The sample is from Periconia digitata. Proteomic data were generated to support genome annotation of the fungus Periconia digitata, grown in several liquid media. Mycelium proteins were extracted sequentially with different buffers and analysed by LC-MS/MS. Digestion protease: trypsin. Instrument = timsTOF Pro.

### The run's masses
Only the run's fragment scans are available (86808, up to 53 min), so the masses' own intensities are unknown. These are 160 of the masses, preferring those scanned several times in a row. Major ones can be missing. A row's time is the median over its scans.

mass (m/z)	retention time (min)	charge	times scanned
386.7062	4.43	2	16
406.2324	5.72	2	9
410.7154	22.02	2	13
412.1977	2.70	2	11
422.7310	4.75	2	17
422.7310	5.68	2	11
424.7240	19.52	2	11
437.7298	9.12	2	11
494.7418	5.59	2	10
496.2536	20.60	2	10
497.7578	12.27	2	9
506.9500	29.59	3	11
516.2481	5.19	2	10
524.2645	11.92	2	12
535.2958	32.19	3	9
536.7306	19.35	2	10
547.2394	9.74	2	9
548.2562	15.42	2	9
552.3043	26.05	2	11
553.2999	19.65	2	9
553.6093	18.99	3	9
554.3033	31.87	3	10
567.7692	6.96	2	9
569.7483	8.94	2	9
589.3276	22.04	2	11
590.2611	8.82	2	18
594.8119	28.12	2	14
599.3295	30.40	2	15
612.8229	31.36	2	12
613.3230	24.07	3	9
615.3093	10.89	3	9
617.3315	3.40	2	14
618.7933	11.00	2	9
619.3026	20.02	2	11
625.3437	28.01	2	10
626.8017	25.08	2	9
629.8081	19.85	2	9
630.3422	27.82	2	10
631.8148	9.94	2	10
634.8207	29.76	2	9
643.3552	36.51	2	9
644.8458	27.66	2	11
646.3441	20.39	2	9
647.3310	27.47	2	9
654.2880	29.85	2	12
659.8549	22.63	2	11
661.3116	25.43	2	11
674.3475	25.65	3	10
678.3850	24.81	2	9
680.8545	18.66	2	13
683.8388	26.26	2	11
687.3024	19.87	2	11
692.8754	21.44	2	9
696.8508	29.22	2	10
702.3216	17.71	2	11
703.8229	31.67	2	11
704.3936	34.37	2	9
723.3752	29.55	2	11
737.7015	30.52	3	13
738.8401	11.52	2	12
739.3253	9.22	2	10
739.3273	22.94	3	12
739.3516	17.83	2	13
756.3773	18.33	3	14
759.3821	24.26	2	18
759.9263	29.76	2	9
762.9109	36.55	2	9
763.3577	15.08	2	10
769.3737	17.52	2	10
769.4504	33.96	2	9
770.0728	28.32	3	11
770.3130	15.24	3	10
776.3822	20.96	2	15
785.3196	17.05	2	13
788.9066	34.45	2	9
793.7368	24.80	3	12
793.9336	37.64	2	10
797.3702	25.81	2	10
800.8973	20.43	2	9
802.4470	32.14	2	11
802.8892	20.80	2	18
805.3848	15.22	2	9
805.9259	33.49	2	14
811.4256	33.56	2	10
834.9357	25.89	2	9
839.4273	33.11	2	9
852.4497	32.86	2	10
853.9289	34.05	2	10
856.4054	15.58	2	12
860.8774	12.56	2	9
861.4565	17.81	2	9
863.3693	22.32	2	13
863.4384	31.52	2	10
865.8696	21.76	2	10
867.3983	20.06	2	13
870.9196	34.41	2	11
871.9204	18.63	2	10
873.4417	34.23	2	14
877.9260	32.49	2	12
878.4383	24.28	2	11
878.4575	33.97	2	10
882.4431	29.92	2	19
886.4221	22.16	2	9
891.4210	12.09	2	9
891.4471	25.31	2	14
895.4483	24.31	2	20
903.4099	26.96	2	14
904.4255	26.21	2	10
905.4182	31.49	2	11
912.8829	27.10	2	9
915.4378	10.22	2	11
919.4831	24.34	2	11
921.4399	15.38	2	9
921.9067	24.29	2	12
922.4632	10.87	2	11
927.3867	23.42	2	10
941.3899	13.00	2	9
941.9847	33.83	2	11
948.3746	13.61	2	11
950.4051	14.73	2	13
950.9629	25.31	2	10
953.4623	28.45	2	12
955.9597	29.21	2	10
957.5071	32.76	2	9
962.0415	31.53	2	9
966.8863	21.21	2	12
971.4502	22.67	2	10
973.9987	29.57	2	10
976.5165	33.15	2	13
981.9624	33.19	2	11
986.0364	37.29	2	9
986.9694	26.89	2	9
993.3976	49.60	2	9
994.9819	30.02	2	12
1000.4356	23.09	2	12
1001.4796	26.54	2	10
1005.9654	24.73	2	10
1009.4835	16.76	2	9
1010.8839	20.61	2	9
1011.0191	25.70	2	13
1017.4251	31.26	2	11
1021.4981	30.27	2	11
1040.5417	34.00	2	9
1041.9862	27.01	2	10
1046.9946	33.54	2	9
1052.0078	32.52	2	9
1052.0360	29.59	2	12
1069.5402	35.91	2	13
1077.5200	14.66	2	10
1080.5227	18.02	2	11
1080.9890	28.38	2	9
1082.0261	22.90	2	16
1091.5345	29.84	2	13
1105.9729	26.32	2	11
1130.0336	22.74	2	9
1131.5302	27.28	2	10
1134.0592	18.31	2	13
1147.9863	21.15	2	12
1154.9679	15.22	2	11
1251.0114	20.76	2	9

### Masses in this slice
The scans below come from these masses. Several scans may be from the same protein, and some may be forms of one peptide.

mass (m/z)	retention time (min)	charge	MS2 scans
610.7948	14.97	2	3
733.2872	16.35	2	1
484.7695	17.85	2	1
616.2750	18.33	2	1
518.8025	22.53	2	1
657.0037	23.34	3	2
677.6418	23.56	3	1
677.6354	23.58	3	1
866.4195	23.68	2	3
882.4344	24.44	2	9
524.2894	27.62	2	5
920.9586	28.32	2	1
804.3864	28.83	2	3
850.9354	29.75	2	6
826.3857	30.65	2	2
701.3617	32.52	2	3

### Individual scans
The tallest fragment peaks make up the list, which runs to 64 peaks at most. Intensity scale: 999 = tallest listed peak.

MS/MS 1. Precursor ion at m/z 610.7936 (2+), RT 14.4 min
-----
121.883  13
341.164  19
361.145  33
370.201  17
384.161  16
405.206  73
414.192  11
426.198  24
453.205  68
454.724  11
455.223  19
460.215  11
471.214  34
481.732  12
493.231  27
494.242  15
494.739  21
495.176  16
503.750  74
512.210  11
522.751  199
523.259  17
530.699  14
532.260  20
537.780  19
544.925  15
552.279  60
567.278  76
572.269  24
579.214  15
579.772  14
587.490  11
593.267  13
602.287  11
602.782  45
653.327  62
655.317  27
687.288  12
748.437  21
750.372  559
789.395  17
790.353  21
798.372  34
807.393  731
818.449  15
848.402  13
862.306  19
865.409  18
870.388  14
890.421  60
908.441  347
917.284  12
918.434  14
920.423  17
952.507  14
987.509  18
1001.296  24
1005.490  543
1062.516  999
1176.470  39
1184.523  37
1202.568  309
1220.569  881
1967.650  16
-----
Interpreted peaks: 405.206 = y3+, 552.279 = y4+, 653.327 = y5+, 750.372 = y6+, 807.393 = y7+, 908.441 = y8+, 454.724 = y8++, 1005.490 = y9+, 1062.516 = y10+, 567.278 = y11++, 414.192 = b5+, 471.214 = b6+, 890.421 = y8-H2O+, 494.242 = y9-H2O++, 494.739 = y9-NH3++, 522.751 = y10-H2O++, 453.205 = b6-H2O+, 798.372 = b9-H2O+, 602.287 = precursor-NH3++
Putative peptide: SAGPTGPTFTER
Probability: 0.99
From: J domain-containing protein (PDIGIT_LOCUS6413, A0A9W4UCF9)

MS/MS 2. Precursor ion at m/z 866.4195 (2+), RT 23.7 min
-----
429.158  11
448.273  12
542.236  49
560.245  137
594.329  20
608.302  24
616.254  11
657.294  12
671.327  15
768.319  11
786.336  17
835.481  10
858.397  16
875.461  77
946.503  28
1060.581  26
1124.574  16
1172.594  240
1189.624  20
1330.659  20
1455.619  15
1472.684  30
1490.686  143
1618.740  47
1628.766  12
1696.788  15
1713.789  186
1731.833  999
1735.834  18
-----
Interpreted peaks: 448.273 = y4+, 608.302 = y5+, 875.461 = y8+, 946.503 = y9+, 1172.594 = y11+, 1330.659 = y13+, 1490.686 = y14+, 1618.740 = y15+, 560.245 = b5+, 657.294 = b6+, 786.336 = b7+, 1472.684 = y14-H2O+, 542.236 = b5-H2O+, 768.319 = b7-H2O+, 1731.833 = precursor+
Putative peptide: LQC(+57.02)GTPEAPAVC(+57.02)LTSK
Probability: 0.99
From: Carboxylic ester hydrolase (PDIGIT_LOCUS4806, A0A9W4XHF3)

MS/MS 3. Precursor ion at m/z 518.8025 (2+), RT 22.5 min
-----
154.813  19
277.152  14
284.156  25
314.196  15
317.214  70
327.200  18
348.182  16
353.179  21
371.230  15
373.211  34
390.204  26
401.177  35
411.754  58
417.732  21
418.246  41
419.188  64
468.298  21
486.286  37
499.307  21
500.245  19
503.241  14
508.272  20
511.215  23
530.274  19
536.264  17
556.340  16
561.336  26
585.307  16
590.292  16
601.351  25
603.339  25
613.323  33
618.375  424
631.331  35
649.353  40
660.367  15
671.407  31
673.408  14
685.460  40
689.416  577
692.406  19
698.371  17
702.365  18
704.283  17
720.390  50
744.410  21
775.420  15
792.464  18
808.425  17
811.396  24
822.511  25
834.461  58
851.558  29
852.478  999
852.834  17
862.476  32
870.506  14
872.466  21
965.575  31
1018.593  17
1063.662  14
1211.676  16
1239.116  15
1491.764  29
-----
Interpreted peaks: 317.214 = y3+, 618.375 = y6+, 689.416 = y7+, 852.478 = y8+, 965.575 = y9+, 720.390 = b7+, 601.351 = y6-NH3+, 671.407 = y7-H2O+, 834.461 = y8-H2O+, 417.732 = y8-H2O++, 277.152 = internal-LY, 371.230 = internal-TVIG
Putative peptide: ALYATTVIGK
Probability: 0.99
From: Carboxylic ester hydrolase (PDIGIT_LOCUS4806, A0A9W4XHF3)

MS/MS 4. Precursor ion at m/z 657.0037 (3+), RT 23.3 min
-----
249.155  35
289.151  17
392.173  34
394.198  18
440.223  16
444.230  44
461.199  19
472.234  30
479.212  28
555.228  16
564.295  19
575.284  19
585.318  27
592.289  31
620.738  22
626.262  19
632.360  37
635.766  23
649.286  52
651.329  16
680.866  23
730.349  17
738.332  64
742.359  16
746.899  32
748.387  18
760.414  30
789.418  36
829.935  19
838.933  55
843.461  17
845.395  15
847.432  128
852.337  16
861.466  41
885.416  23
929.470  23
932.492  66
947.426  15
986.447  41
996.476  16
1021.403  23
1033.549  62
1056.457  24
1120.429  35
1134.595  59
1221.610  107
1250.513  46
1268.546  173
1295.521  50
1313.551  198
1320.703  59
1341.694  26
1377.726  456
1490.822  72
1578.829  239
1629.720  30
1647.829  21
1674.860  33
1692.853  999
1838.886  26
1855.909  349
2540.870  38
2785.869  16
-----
Interpreted peaks: 632.360 = y5+, 760.414 = y6+, 861.466 = y7+, 932.492 = y8+, 1033.549 = y9+, 1134.595 = y10+, 1221.610 = y11+, 1320.703 = y12+, 1377.726 = y13+, 1490.822 = y14+, 789.418 = y15++, 1692.853 = y16+, 1855.909 = y17+, 479.212 = b4+, 592.289 = b5+, 748.387 = b7+, 843.461 = y7-H2O+, 1674.860 = y16-H2O+, 1838.886 = y17-NH3+, 461.199 = b4-H2O+, 249.155 = a2+, 651.329 = precursor-NH3+++
Putative peptide: LYDSLGVSTTATQDEIKK
Probability: 0.99
From: J domain-containing protein (PDIGIT_LOCUS6413, A0A9W4UCF9)

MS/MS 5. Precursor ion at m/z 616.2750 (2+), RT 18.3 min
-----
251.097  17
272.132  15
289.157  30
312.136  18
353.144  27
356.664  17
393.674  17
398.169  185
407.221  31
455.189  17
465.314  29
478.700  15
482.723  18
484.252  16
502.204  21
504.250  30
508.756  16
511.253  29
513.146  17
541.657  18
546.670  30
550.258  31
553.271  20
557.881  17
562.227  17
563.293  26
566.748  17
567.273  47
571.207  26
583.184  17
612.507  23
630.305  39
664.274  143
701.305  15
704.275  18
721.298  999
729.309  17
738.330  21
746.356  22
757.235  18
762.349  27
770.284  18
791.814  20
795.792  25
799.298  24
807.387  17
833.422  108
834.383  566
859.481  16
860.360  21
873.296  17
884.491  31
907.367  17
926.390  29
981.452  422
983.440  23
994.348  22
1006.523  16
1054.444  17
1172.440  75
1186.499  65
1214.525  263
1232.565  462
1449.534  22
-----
Interpreted peaks: 289.157 = y3+, 504.250 = y5+, 664.274 = y6+, 721.298 = y7+, 834.383 = y8+, 981.452 = y9+, 398.169 = b3+, 511.253 = b4+, 272.132 = y3-NH3+, 704.275 = y7-NH3+, 550.258 = b5-H2O+
Putative peptide: SYFLGC(+57.02)SQGGR
Probability: 0.99
From: Carboxylic ester hydrolase (PDIGIT_LOCUS4806, A0A9W4XHF3)

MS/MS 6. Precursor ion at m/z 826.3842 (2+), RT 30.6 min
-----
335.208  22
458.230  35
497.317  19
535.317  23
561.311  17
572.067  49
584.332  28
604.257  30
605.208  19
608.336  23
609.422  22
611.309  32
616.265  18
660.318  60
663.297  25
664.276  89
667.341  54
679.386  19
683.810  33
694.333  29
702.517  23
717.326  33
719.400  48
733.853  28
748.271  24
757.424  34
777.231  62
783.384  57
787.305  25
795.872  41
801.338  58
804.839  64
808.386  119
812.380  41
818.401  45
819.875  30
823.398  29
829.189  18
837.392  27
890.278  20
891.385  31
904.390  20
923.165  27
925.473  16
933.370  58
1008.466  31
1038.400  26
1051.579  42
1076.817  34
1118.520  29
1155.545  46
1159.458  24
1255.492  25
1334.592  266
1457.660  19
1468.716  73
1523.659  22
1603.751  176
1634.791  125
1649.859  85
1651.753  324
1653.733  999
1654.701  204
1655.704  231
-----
Interpreted peaks: no assignments
Putative peptide: unknown

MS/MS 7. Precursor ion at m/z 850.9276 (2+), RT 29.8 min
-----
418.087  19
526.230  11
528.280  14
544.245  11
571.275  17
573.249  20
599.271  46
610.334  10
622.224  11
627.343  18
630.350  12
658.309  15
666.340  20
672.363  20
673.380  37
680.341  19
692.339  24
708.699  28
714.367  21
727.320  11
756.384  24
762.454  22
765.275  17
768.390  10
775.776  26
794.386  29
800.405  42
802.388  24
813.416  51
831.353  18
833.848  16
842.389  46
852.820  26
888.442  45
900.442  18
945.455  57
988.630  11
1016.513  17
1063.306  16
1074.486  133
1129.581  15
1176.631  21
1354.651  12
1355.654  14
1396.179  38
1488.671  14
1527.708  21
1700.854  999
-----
Interpreted peaks: 672.363 = y6+, 888.442 = y8+, 945.455 = y9+, 1074.486 = y10+, 680.341 = y12++, 1488.671 = y13+, 794.386 = y14++, 528.280 = b4+, 627.343 = b5+, 756.384 = b6+, 813.416 = b7+, 900.442 = b8+
Putative peptide: IVEWVEGSEAPDTIR
Probability: 0.99
From: Carboxylic ester hydrolase (PDIGIT_LOCUS4806, A0A9W4XHF3)

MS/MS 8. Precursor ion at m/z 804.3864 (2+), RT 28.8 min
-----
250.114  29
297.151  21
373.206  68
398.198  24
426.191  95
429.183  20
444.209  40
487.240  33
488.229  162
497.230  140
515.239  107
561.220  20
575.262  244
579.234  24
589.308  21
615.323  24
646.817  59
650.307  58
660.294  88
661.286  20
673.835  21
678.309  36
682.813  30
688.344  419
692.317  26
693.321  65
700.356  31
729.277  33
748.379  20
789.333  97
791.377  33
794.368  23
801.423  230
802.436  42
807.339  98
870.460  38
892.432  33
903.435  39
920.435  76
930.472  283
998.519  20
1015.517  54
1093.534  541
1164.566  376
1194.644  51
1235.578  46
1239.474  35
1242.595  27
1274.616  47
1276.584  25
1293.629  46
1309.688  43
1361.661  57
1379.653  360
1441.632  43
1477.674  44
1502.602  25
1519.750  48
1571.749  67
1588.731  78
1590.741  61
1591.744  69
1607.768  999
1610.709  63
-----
Interpreted peaks: 373.206 = y3+, 488.229 = y4+, 575.262 = y5+, 688.344 = y6+, 801.423 = y7+, 930.472 = y8+, 1093.534 = y9+, 1164.566 = y10+, 646.817 = y11++, 1379.653 = y12+, 444.209 = b4+, 515.239 = b5+, 678.309 = b6+, 807.339 = b7+, 920.435 = b8+, 1235.578 = b11+, 1274.616 = y11-H2O+, 1361.661 = y12-H2O+, 426.191 = b4-H2O+, 497.230 = b5-H2O+, 660.294 = b6-H2O+, 661.286 = b6-NH3+, 789.333 = b7-H2O+, 1015.517 = b9-H2O+, 650.307 = a6+, 892.432 = a8+, 1607.768 = precursor+
Putative peptide: EVSQAYEILSDPEK
Probability: 0.99
From: J domain-containing protein (PDIGIT_LOCUS6413, A0A9W4UCF9)

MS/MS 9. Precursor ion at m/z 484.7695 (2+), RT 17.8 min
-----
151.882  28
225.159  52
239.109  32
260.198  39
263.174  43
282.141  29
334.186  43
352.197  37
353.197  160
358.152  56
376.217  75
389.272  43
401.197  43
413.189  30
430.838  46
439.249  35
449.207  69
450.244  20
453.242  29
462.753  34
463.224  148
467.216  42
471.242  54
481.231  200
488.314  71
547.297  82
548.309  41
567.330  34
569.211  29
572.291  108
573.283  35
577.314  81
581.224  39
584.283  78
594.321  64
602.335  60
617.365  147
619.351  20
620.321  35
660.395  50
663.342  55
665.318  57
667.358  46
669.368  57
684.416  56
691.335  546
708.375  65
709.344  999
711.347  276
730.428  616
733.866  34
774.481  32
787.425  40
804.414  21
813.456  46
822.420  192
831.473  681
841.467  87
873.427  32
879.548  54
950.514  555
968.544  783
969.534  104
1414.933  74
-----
Interpreted peaks: 260.198 = y2+, 488.314 = y4+, 730.428 = y6+, 831.473 = y7+, 239.109 = b2+, 352.197 = b3+, 481.231 = b4+, 594.321 = b5+, 709.344 = b6+, 822.420 = b7+, 813.456 = y7-H2O+, 334.186 = b3-H2O+, 463.224 = b4-H2O+, 691.335 = b6-H2O+, 804.414 = b7-H2O+, 453.242 = a4+, 471.242 = internal-IELD
Putative peptide: HTIELDLK
Probability: 0.99
From: J domain-containing protein (PDIGIT_LOCUS6413, A0A9W4UCF9)

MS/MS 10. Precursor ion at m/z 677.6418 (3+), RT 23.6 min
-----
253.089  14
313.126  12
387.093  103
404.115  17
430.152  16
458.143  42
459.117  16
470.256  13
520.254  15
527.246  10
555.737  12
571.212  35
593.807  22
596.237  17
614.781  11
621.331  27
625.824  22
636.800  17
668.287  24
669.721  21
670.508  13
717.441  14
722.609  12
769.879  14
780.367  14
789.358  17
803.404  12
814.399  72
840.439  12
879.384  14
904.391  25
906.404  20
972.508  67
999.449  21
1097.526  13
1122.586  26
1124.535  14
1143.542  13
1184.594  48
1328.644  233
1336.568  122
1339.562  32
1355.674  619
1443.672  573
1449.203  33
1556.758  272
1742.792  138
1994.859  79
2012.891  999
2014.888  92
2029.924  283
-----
Interpreted peaks: 972.508 = y8+, 1184.594 = y10+, 1328.644 = y12+, 1443.672 = y13+, 1556.758 = y14+, 814.399 = y15++, 769.879 = y14-H2O++, 387.093 = b3-NH3+, 571.212 = b5-NH3+
Putative peptide: QC(+57.02)DALDGSPDGLIEDNRR
Probability: 0.90
From: Carboxylic ester hydrolase (PDIGIT_LOCUS4806, A0A9W4XHF3)

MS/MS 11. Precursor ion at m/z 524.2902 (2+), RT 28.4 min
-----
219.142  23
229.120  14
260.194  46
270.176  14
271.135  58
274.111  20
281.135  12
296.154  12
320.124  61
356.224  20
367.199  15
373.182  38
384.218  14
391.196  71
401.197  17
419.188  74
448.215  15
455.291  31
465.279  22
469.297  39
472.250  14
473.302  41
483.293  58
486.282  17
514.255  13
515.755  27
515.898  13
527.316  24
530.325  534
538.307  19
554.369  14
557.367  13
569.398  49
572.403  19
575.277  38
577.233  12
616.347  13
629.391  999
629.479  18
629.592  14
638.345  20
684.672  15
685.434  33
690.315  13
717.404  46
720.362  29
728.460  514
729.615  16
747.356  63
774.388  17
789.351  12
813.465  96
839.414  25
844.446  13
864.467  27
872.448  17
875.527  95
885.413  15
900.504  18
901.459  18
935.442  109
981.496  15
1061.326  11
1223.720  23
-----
Interpreted peaks: 260.194 = y2+, 473.302 = y4+, 530.325 = y5+, 629.391 = y6+, 728.460 = y7+, 875.527 = y8+, 320.124 = b3+, 419.188 = b4+, 575.277 = b6+, 455.291 = y4-H2O+, 356.224 = y7-NH3++, 391.196 = a4+, 271.135 = internal-GVN, 384.218 = internal-GVNI
Putative peptide: GDFVVGVNIK
Probability: 0.99
From: J domain-containing protein (PDIGIT_LOCUS6413, A0A9W4UCF9)

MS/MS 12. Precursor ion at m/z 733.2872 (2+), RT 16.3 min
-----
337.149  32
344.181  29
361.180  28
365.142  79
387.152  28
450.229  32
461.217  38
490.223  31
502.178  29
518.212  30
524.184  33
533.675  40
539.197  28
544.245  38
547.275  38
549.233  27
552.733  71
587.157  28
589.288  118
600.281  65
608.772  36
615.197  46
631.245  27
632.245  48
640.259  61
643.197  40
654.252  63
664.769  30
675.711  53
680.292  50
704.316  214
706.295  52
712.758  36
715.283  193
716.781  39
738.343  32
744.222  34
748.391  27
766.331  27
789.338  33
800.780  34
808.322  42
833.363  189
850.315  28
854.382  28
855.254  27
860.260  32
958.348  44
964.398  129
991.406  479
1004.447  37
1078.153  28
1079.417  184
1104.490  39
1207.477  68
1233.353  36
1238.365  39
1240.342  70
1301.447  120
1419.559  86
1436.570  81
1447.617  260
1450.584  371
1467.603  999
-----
Interpreted peaks: 361.180 = y3+, 490.223 = y4+, 589.288 = y5+, 704.316 = y6+, 833.363 = y7+, 964.398 = y8+, 1079.417 = y9+, 640.259 = y11++, 387.152 = b4+, 502.178 = b5+, 631.245 = y11-H2O++, 615.197 = b6-H2O+, 958.348 = b9-H2O+
Putative peptide: EGAEDMEDVEGER
Probability: 0.99
From: Apc15p protein-domain-containing protein (PDIGIT_LOCUS4183, A0A9W4XN47)

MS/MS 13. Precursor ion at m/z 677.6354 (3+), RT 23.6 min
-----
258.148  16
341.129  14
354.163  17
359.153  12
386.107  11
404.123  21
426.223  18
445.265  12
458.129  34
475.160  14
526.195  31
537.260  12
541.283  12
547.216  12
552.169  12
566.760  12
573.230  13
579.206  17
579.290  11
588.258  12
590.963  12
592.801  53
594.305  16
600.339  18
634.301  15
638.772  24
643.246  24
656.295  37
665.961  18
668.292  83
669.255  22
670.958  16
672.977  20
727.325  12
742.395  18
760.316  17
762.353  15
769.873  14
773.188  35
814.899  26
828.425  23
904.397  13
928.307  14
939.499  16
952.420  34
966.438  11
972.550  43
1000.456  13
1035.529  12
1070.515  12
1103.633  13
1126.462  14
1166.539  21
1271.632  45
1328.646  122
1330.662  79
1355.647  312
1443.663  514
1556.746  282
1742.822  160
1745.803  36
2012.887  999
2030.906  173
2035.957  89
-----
Same precursor as scan 10 and at about the same time. The peaks in common include that scan's y12+, y13+ and y14+.
Interpreted peaks: 445.265 = y3+, 592.801 = y10++, 1271.632 = y11+, 1328.646 = y12+, 1443.663 = y13+, 1556.746 = y14+, 1742.822 = y16+, 404.123 = b3+, 475.160 = b4+, 1070.515 = y9-NH3+, 769.873 = y14-H2O++, 386.107 = b3-H2O+, 458.129 = b4-NH3+, 2030.906 = precursor+
Putative peptide: QC(+57.02)DALDGSPDGLIEDNRR
Probability: 0.90
From: Carboxylic ester hydrolase (PDIGIT_LOCUS4806, A0A9W4XHF3)

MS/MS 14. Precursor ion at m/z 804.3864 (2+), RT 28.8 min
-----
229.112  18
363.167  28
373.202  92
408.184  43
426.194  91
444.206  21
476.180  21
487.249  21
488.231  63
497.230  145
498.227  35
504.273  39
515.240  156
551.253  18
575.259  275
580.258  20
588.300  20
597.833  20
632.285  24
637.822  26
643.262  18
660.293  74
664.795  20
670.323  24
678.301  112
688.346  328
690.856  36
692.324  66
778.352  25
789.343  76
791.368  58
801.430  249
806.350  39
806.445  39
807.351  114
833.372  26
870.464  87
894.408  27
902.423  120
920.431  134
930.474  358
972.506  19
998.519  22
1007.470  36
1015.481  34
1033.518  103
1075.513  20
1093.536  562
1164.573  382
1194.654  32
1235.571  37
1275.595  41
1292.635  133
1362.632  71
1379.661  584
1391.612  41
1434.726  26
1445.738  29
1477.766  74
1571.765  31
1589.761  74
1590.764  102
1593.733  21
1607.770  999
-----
The same precursor as scan 8 and at about the same time. Recurring here: scan 8's y4+, y5+, y6+, y7+, y8+, y9+, y10+ and y12+.
Interpreted peaks: 373.202 = y3+, 488.231 = y4+, 575.259 = y5+, 688.346 = y6+, 801.430 = y7+, 930.474 = y8+, 1093.536 = y9+, 1164.573 = y10+, 1292.635 = y11+, 1379.661 = y12+, 444.206 = b4+, 515.240 = b5+, 678.301 = b6+, 807.351 = b7+, 920.431 = b8+, 1033.518 = b9+, 1235.571 = b11+, 1075.513 = y9-H2O+, 1275.595 = y11-NH3+, 1362.632 = y12-NH3+, 426.194 = b4-H2O+, 497.230 = b5-H2O+, 660.293 = b6-H2O+, 789.343 = b7-H2O+, 902.423 = b8-H2O+, 487.249 = a5+, 1607.770 = precursor+, 363.167 = internal-QAY
Putative peptide: EVSQAYEILSDPEK
Probability: 0.99
From: J domain-containing protein (PDIGIT_LOCUS6413, A0A9W4UCF9)

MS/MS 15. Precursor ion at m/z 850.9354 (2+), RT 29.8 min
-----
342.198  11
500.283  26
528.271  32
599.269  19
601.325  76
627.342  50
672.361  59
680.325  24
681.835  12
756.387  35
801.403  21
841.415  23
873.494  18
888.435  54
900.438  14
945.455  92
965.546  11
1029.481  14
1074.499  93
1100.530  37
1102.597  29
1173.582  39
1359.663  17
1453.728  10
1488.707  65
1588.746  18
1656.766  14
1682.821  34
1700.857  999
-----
Same precursor as scan 7 and at about the same time. Shared peaks include scan 7's b5+, b6+, b8+, y6+, y8+, y9+, y10+ and y12++.
Interpreted peaks: 601.325 = y5+, 672.361 = y6+, 801.403 = y7+, 888.435 = y8+, 945.455 = y9+, 1074.499 = y10+, 680.325 = y12++, 342.198 = b3+, 627.342 = b5+, 756.387 = b6+, 900.438 = b8+, 1029.481 = b9+
Putative peptide: IVEWVEGSEAPDTIR
Probability: 0.90
From: Carboxylic ester hydrolase (PDIGIT_LOCUS4806, A0A9W4XHF3)

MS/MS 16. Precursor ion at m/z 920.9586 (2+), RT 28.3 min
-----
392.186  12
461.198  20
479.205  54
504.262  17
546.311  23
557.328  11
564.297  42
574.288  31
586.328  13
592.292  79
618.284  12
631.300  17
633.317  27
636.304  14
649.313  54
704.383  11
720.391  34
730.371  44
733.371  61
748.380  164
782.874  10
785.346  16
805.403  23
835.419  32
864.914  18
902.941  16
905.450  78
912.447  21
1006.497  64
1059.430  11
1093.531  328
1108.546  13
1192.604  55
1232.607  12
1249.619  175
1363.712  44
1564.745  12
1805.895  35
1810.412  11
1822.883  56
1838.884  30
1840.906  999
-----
Compared with scan 4, the neutral mass is about 128.09 Da lighter. Shared peaks include scan 4's b4+, b5+ and b7+. Moved by the same mass: scan 4's y5+ to 504.262 (y4+ here), y7+ to 733.371 (y6+ here), y9+ to 905.450 (y8+ here), y10+ to 1006.497 (y9+ here), y11+ to 1093.531 (y10+ here).
Interpreted peaks: 504.262 = y4+, 733.371 = y6+, 905.450 = y8+, 1006.497 = y9+, 1093.531 = y10+, 1192.604 = y11+, 1249.619 = y12+, 1564.745 = y15+, 782.874 = y15++, 392.186 = b3+, 479.205 = b4+, 592.292 = b5+, 649.313 = b6+, 748.380 = b7+, 835.419 = b8+, 1108.546 = b11+, 1232.607 = y12-NH3+, 461.198 = b4-H2O+, 574.288 = b5-H2O+, 631.300 = b6-H2O+, 730.371 = b7-H2O+, 564.297 = a5+, 720.391 = a7+, 912.447 = precursor-NH3++, 1840.906 = precursor+
Putative peptide: LYDSLGVSTTATQDEIK
Probability: 0.99
From: J domain-containing protein (PDIGIT_LOCUS6413, A0A9W4UCF9)

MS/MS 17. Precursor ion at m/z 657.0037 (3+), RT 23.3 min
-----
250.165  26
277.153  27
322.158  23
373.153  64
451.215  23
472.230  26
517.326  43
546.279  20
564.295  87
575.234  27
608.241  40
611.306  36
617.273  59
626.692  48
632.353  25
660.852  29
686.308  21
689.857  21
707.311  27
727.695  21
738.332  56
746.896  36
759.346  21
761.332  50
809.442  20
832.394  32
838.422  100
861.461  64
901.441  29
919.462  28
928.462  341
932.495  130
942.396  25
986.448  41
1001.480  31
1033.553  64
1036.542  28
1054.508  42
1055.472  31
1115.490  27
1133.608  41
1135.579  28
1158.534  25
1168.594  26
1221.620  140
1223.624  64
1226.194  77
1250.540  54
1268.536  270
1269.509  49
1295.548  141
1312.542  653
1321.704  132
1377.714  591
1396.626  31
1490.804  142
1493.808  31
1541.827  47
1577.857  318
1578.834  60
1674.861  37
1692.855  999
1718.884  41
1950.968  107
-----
Same precursor as scan 4 and at about the same time. Shared peaks include scan 4's y5+, y7+, y8+, y9+, y11+, y13+, y14+ and y16+.
Interpreted peaks: 517.326 = y4+, 632.353 = y5+, 861.461 = y7+, 932.495 = y8+, 1033.553 = y9+, 1221.620 = y11+, 611.306 = y11++, 660.852 = y12++, 1377.714 = y13+, 1490.804 = y14+, 1577.857 = y15+, 1692.855 = y16+, 928.462 = y17++, 277.153 = b2+, 250.165 = y4-H2O++, 1674.861 = y16-H2O+, 838.422 = y16-NH3++, 919.462 = y17-H2O++
Putative peptide: LYDSLGVSTTATQDEIKK
Probability: 0.99
From: J domain-containing protein (PDIGIT_LOCUS6413, A0A9W4UCF9)

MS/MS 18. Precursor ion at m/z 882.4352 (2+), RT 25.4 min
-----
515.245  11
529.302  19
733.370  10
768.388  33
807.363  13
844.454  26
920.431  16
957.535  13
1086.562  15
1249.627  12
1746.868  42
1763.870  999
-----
Against scan 8, the neutral mass is about 156.10 Da heavier. The peaks in common include scan 8's b5+ and b8+. Shifted by that mass: scan 8's y3+ to 529.302 (y4+ here), y6+ to 844.454 (y7+ here), y7+ to 957.535 (y8+ here), y8+ to 1086.562 (y9+ here), y9+ to 1249.627 (y10+ here).
Interpreted peaks: 529.302 = y4+, 844.454 = y7+, 957.535 = y8+, 1086.562 = y9+, 1249.627 = y10+, 768.388 = y13++, 515.245 = b5+, 807.363 = b7+, 920.431 = b8+, 1763.870 = precursor+
Putative peptide: EVSQAYEILSDPEKR
Probability: 0.90
From: J domain-containing protein (PDIGIT_LOCUS6413, A0A9W4UCF9)

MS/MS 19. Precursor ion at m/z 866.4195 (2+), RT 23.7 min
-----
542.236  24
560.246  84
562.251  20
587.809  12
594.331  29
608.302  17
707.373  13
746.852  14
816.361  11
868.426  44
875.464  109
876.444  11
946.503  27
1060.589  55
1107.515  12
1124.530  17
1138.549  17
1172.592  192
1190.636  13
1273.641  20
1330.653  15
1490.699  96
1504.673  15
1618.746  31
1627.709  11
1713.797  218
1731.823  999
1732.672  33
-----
Same precursor as scan 2 and at about the same time. Shared peaks include scan 2's b5+, y5+, y8+, y9+, y11+, y13+, y14+ and y15+.
Interpreted peaks: 608.302 = y5+, 707.373 = y6+, 875.464 = y8+, 946.503 = y9+, 1172.592 = y11+, 1273.641 = y12+, 1330.653 = y13+, 1490.699 = y14+, 1618.746 = y15+, 560.246 = b5+, 1124.530 = b11+, 542.236 = b5-H2O+, 1107.515 = b11-NH3+, 1731.823 = precursor+
Putative peptide: LQC(+57.02)GTPEAPAVC(+57.02)LTSK
Probability: 0.99
From: Carboxylic ester hydrolase (PDIGIT_LOCUS4806, A0A9W4XHF3)

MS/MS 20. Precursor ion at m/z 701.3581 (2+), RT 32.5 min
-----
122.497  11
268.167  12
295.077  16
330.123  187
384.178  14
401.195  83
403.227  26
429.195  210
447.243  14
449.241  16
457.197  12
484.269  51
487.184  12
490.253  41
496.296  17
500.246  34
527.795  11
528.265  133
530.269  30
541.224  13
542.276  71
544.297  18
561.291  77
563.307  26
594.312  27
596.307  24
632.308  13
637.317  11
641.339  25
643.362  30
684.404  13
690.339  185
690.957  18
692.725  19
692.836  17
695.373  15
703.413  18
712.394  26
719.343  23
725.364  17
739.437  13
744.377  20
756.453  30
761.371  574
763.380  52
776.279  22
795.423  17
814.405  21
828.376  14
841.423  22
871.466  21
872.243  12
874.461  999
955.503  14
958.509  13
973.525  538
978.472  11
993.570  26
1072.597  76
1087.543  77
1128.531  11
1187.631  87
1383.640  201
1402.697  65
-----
Interpreted peaks: 403.227 = y3+, 490.253 = y4+, 561.291 = y5+, 690.339 = y6+, 761.371 = y7+, 874.461 = y8+, 973.525 = y9+, 1072.597 = y10+, 1187.631 = y11+, 594.312 = y11++, 330.123 = b3+, 429.195 = b4+, 528.265 = b5+, 641.339 = b6+, 712.394 = b7+, 841.423 = b8+, 1128.531 = b11+, 955.503 = y9-H2O+, 527.795 = y10-H2O++, 692.836 = precursor-NH3++
Putative peptide: DVDVVIAEASEVR
Probability: 0.99
From: Rhodopsin domain-containing protein (PDIGIT_LOCUS15263, A0A9W4UTS1)

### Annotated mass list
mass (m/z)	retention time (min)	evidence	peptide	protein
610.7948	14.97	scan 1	SAGPTGPTFTER	J domain-containing protein (A0A9W4UCF9)
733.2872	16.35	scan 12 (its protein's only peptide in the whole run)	EGAEDMEDVEGER	Apc15p protein-domain-containing protein (A0A9W4XN47) (rests on one peptide)
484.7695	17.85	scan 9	HTIELDLK	J domain-containing protein (A0A9W4UCF9)
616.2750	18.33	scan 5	SYFLGC(+57.02)SQGGR	Carboxylic ester hydrolase (A0A9W4XHF3)
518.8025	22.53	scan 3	ALYATTVIGK	Carboxylic ester hydrolase (A0A9W4XHF3)
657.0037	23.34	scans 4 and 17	LYDSLGVSTTATQDEIKK	J domain-containing protein (A0A9W4UCF9)
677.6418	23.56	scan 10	QC(+57.02)DALDGSPDGLIEDNRR	Carboxylic ester hydrolase (A0A9W4XHF3)
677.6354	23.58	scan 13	QC(+57.02)DALDGSPDGLIEDNRR	Carboxylic ester hydrolase (A0A9W4XHF3)
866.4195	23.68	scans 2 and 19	LQC(+57.02)GTPEAPAVC(+57.02)LTSK	Carboxylic ester hydrolase (A0A9W4XHF3)
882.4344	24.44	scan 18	EVSQAYEILSDPEKR	J domain-containing protein (A0A9W4UCF9)
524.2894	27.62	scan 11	GDFVVGVNIK	J domain-containing protein (A0A9W4UCF9)
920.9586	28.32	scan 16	LYDSLGVSTTATQDEIK	J domain-containing protein (A0A9W4UCF9)
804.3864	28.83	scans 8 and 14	EVSQAYEILSDPEK	J domain-containing protein (A0A9W4UCF9)
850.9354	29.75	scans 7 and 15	IVEWVEGSEAPDTIR	Carboxylic ester hydrolase (A0A9W4XHF3)
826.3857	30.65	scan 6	unlabelled	-
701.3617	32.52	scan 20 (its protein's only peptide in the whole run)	DVDVVIAEASEVR	Rhodopsin domain-containing protein (A0A9W4UTS1) (rests on one peptide)

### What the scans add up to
- Scans 1, 4, 8, 9, 11, 14, 16, 17 and 18: 7 peptides of J domain-containing protein (PDIGIT_LOCUS6413, A0A9W4UCF9). These scans cover residues 7-24, 50-64, 285-292, 314-325 and 341-350 of its 367 residues.
- Scans 2, 3, 5, 7, 10, 13, 15 and 19: 5 peptides of Carboxylic ester hydrolase (PDIGIT_LOCUS4806, A0A9W4XHF3). These scans cover residues 162-171, 185-195, 258-275, 283-298 and 474-488 of its 532 residues.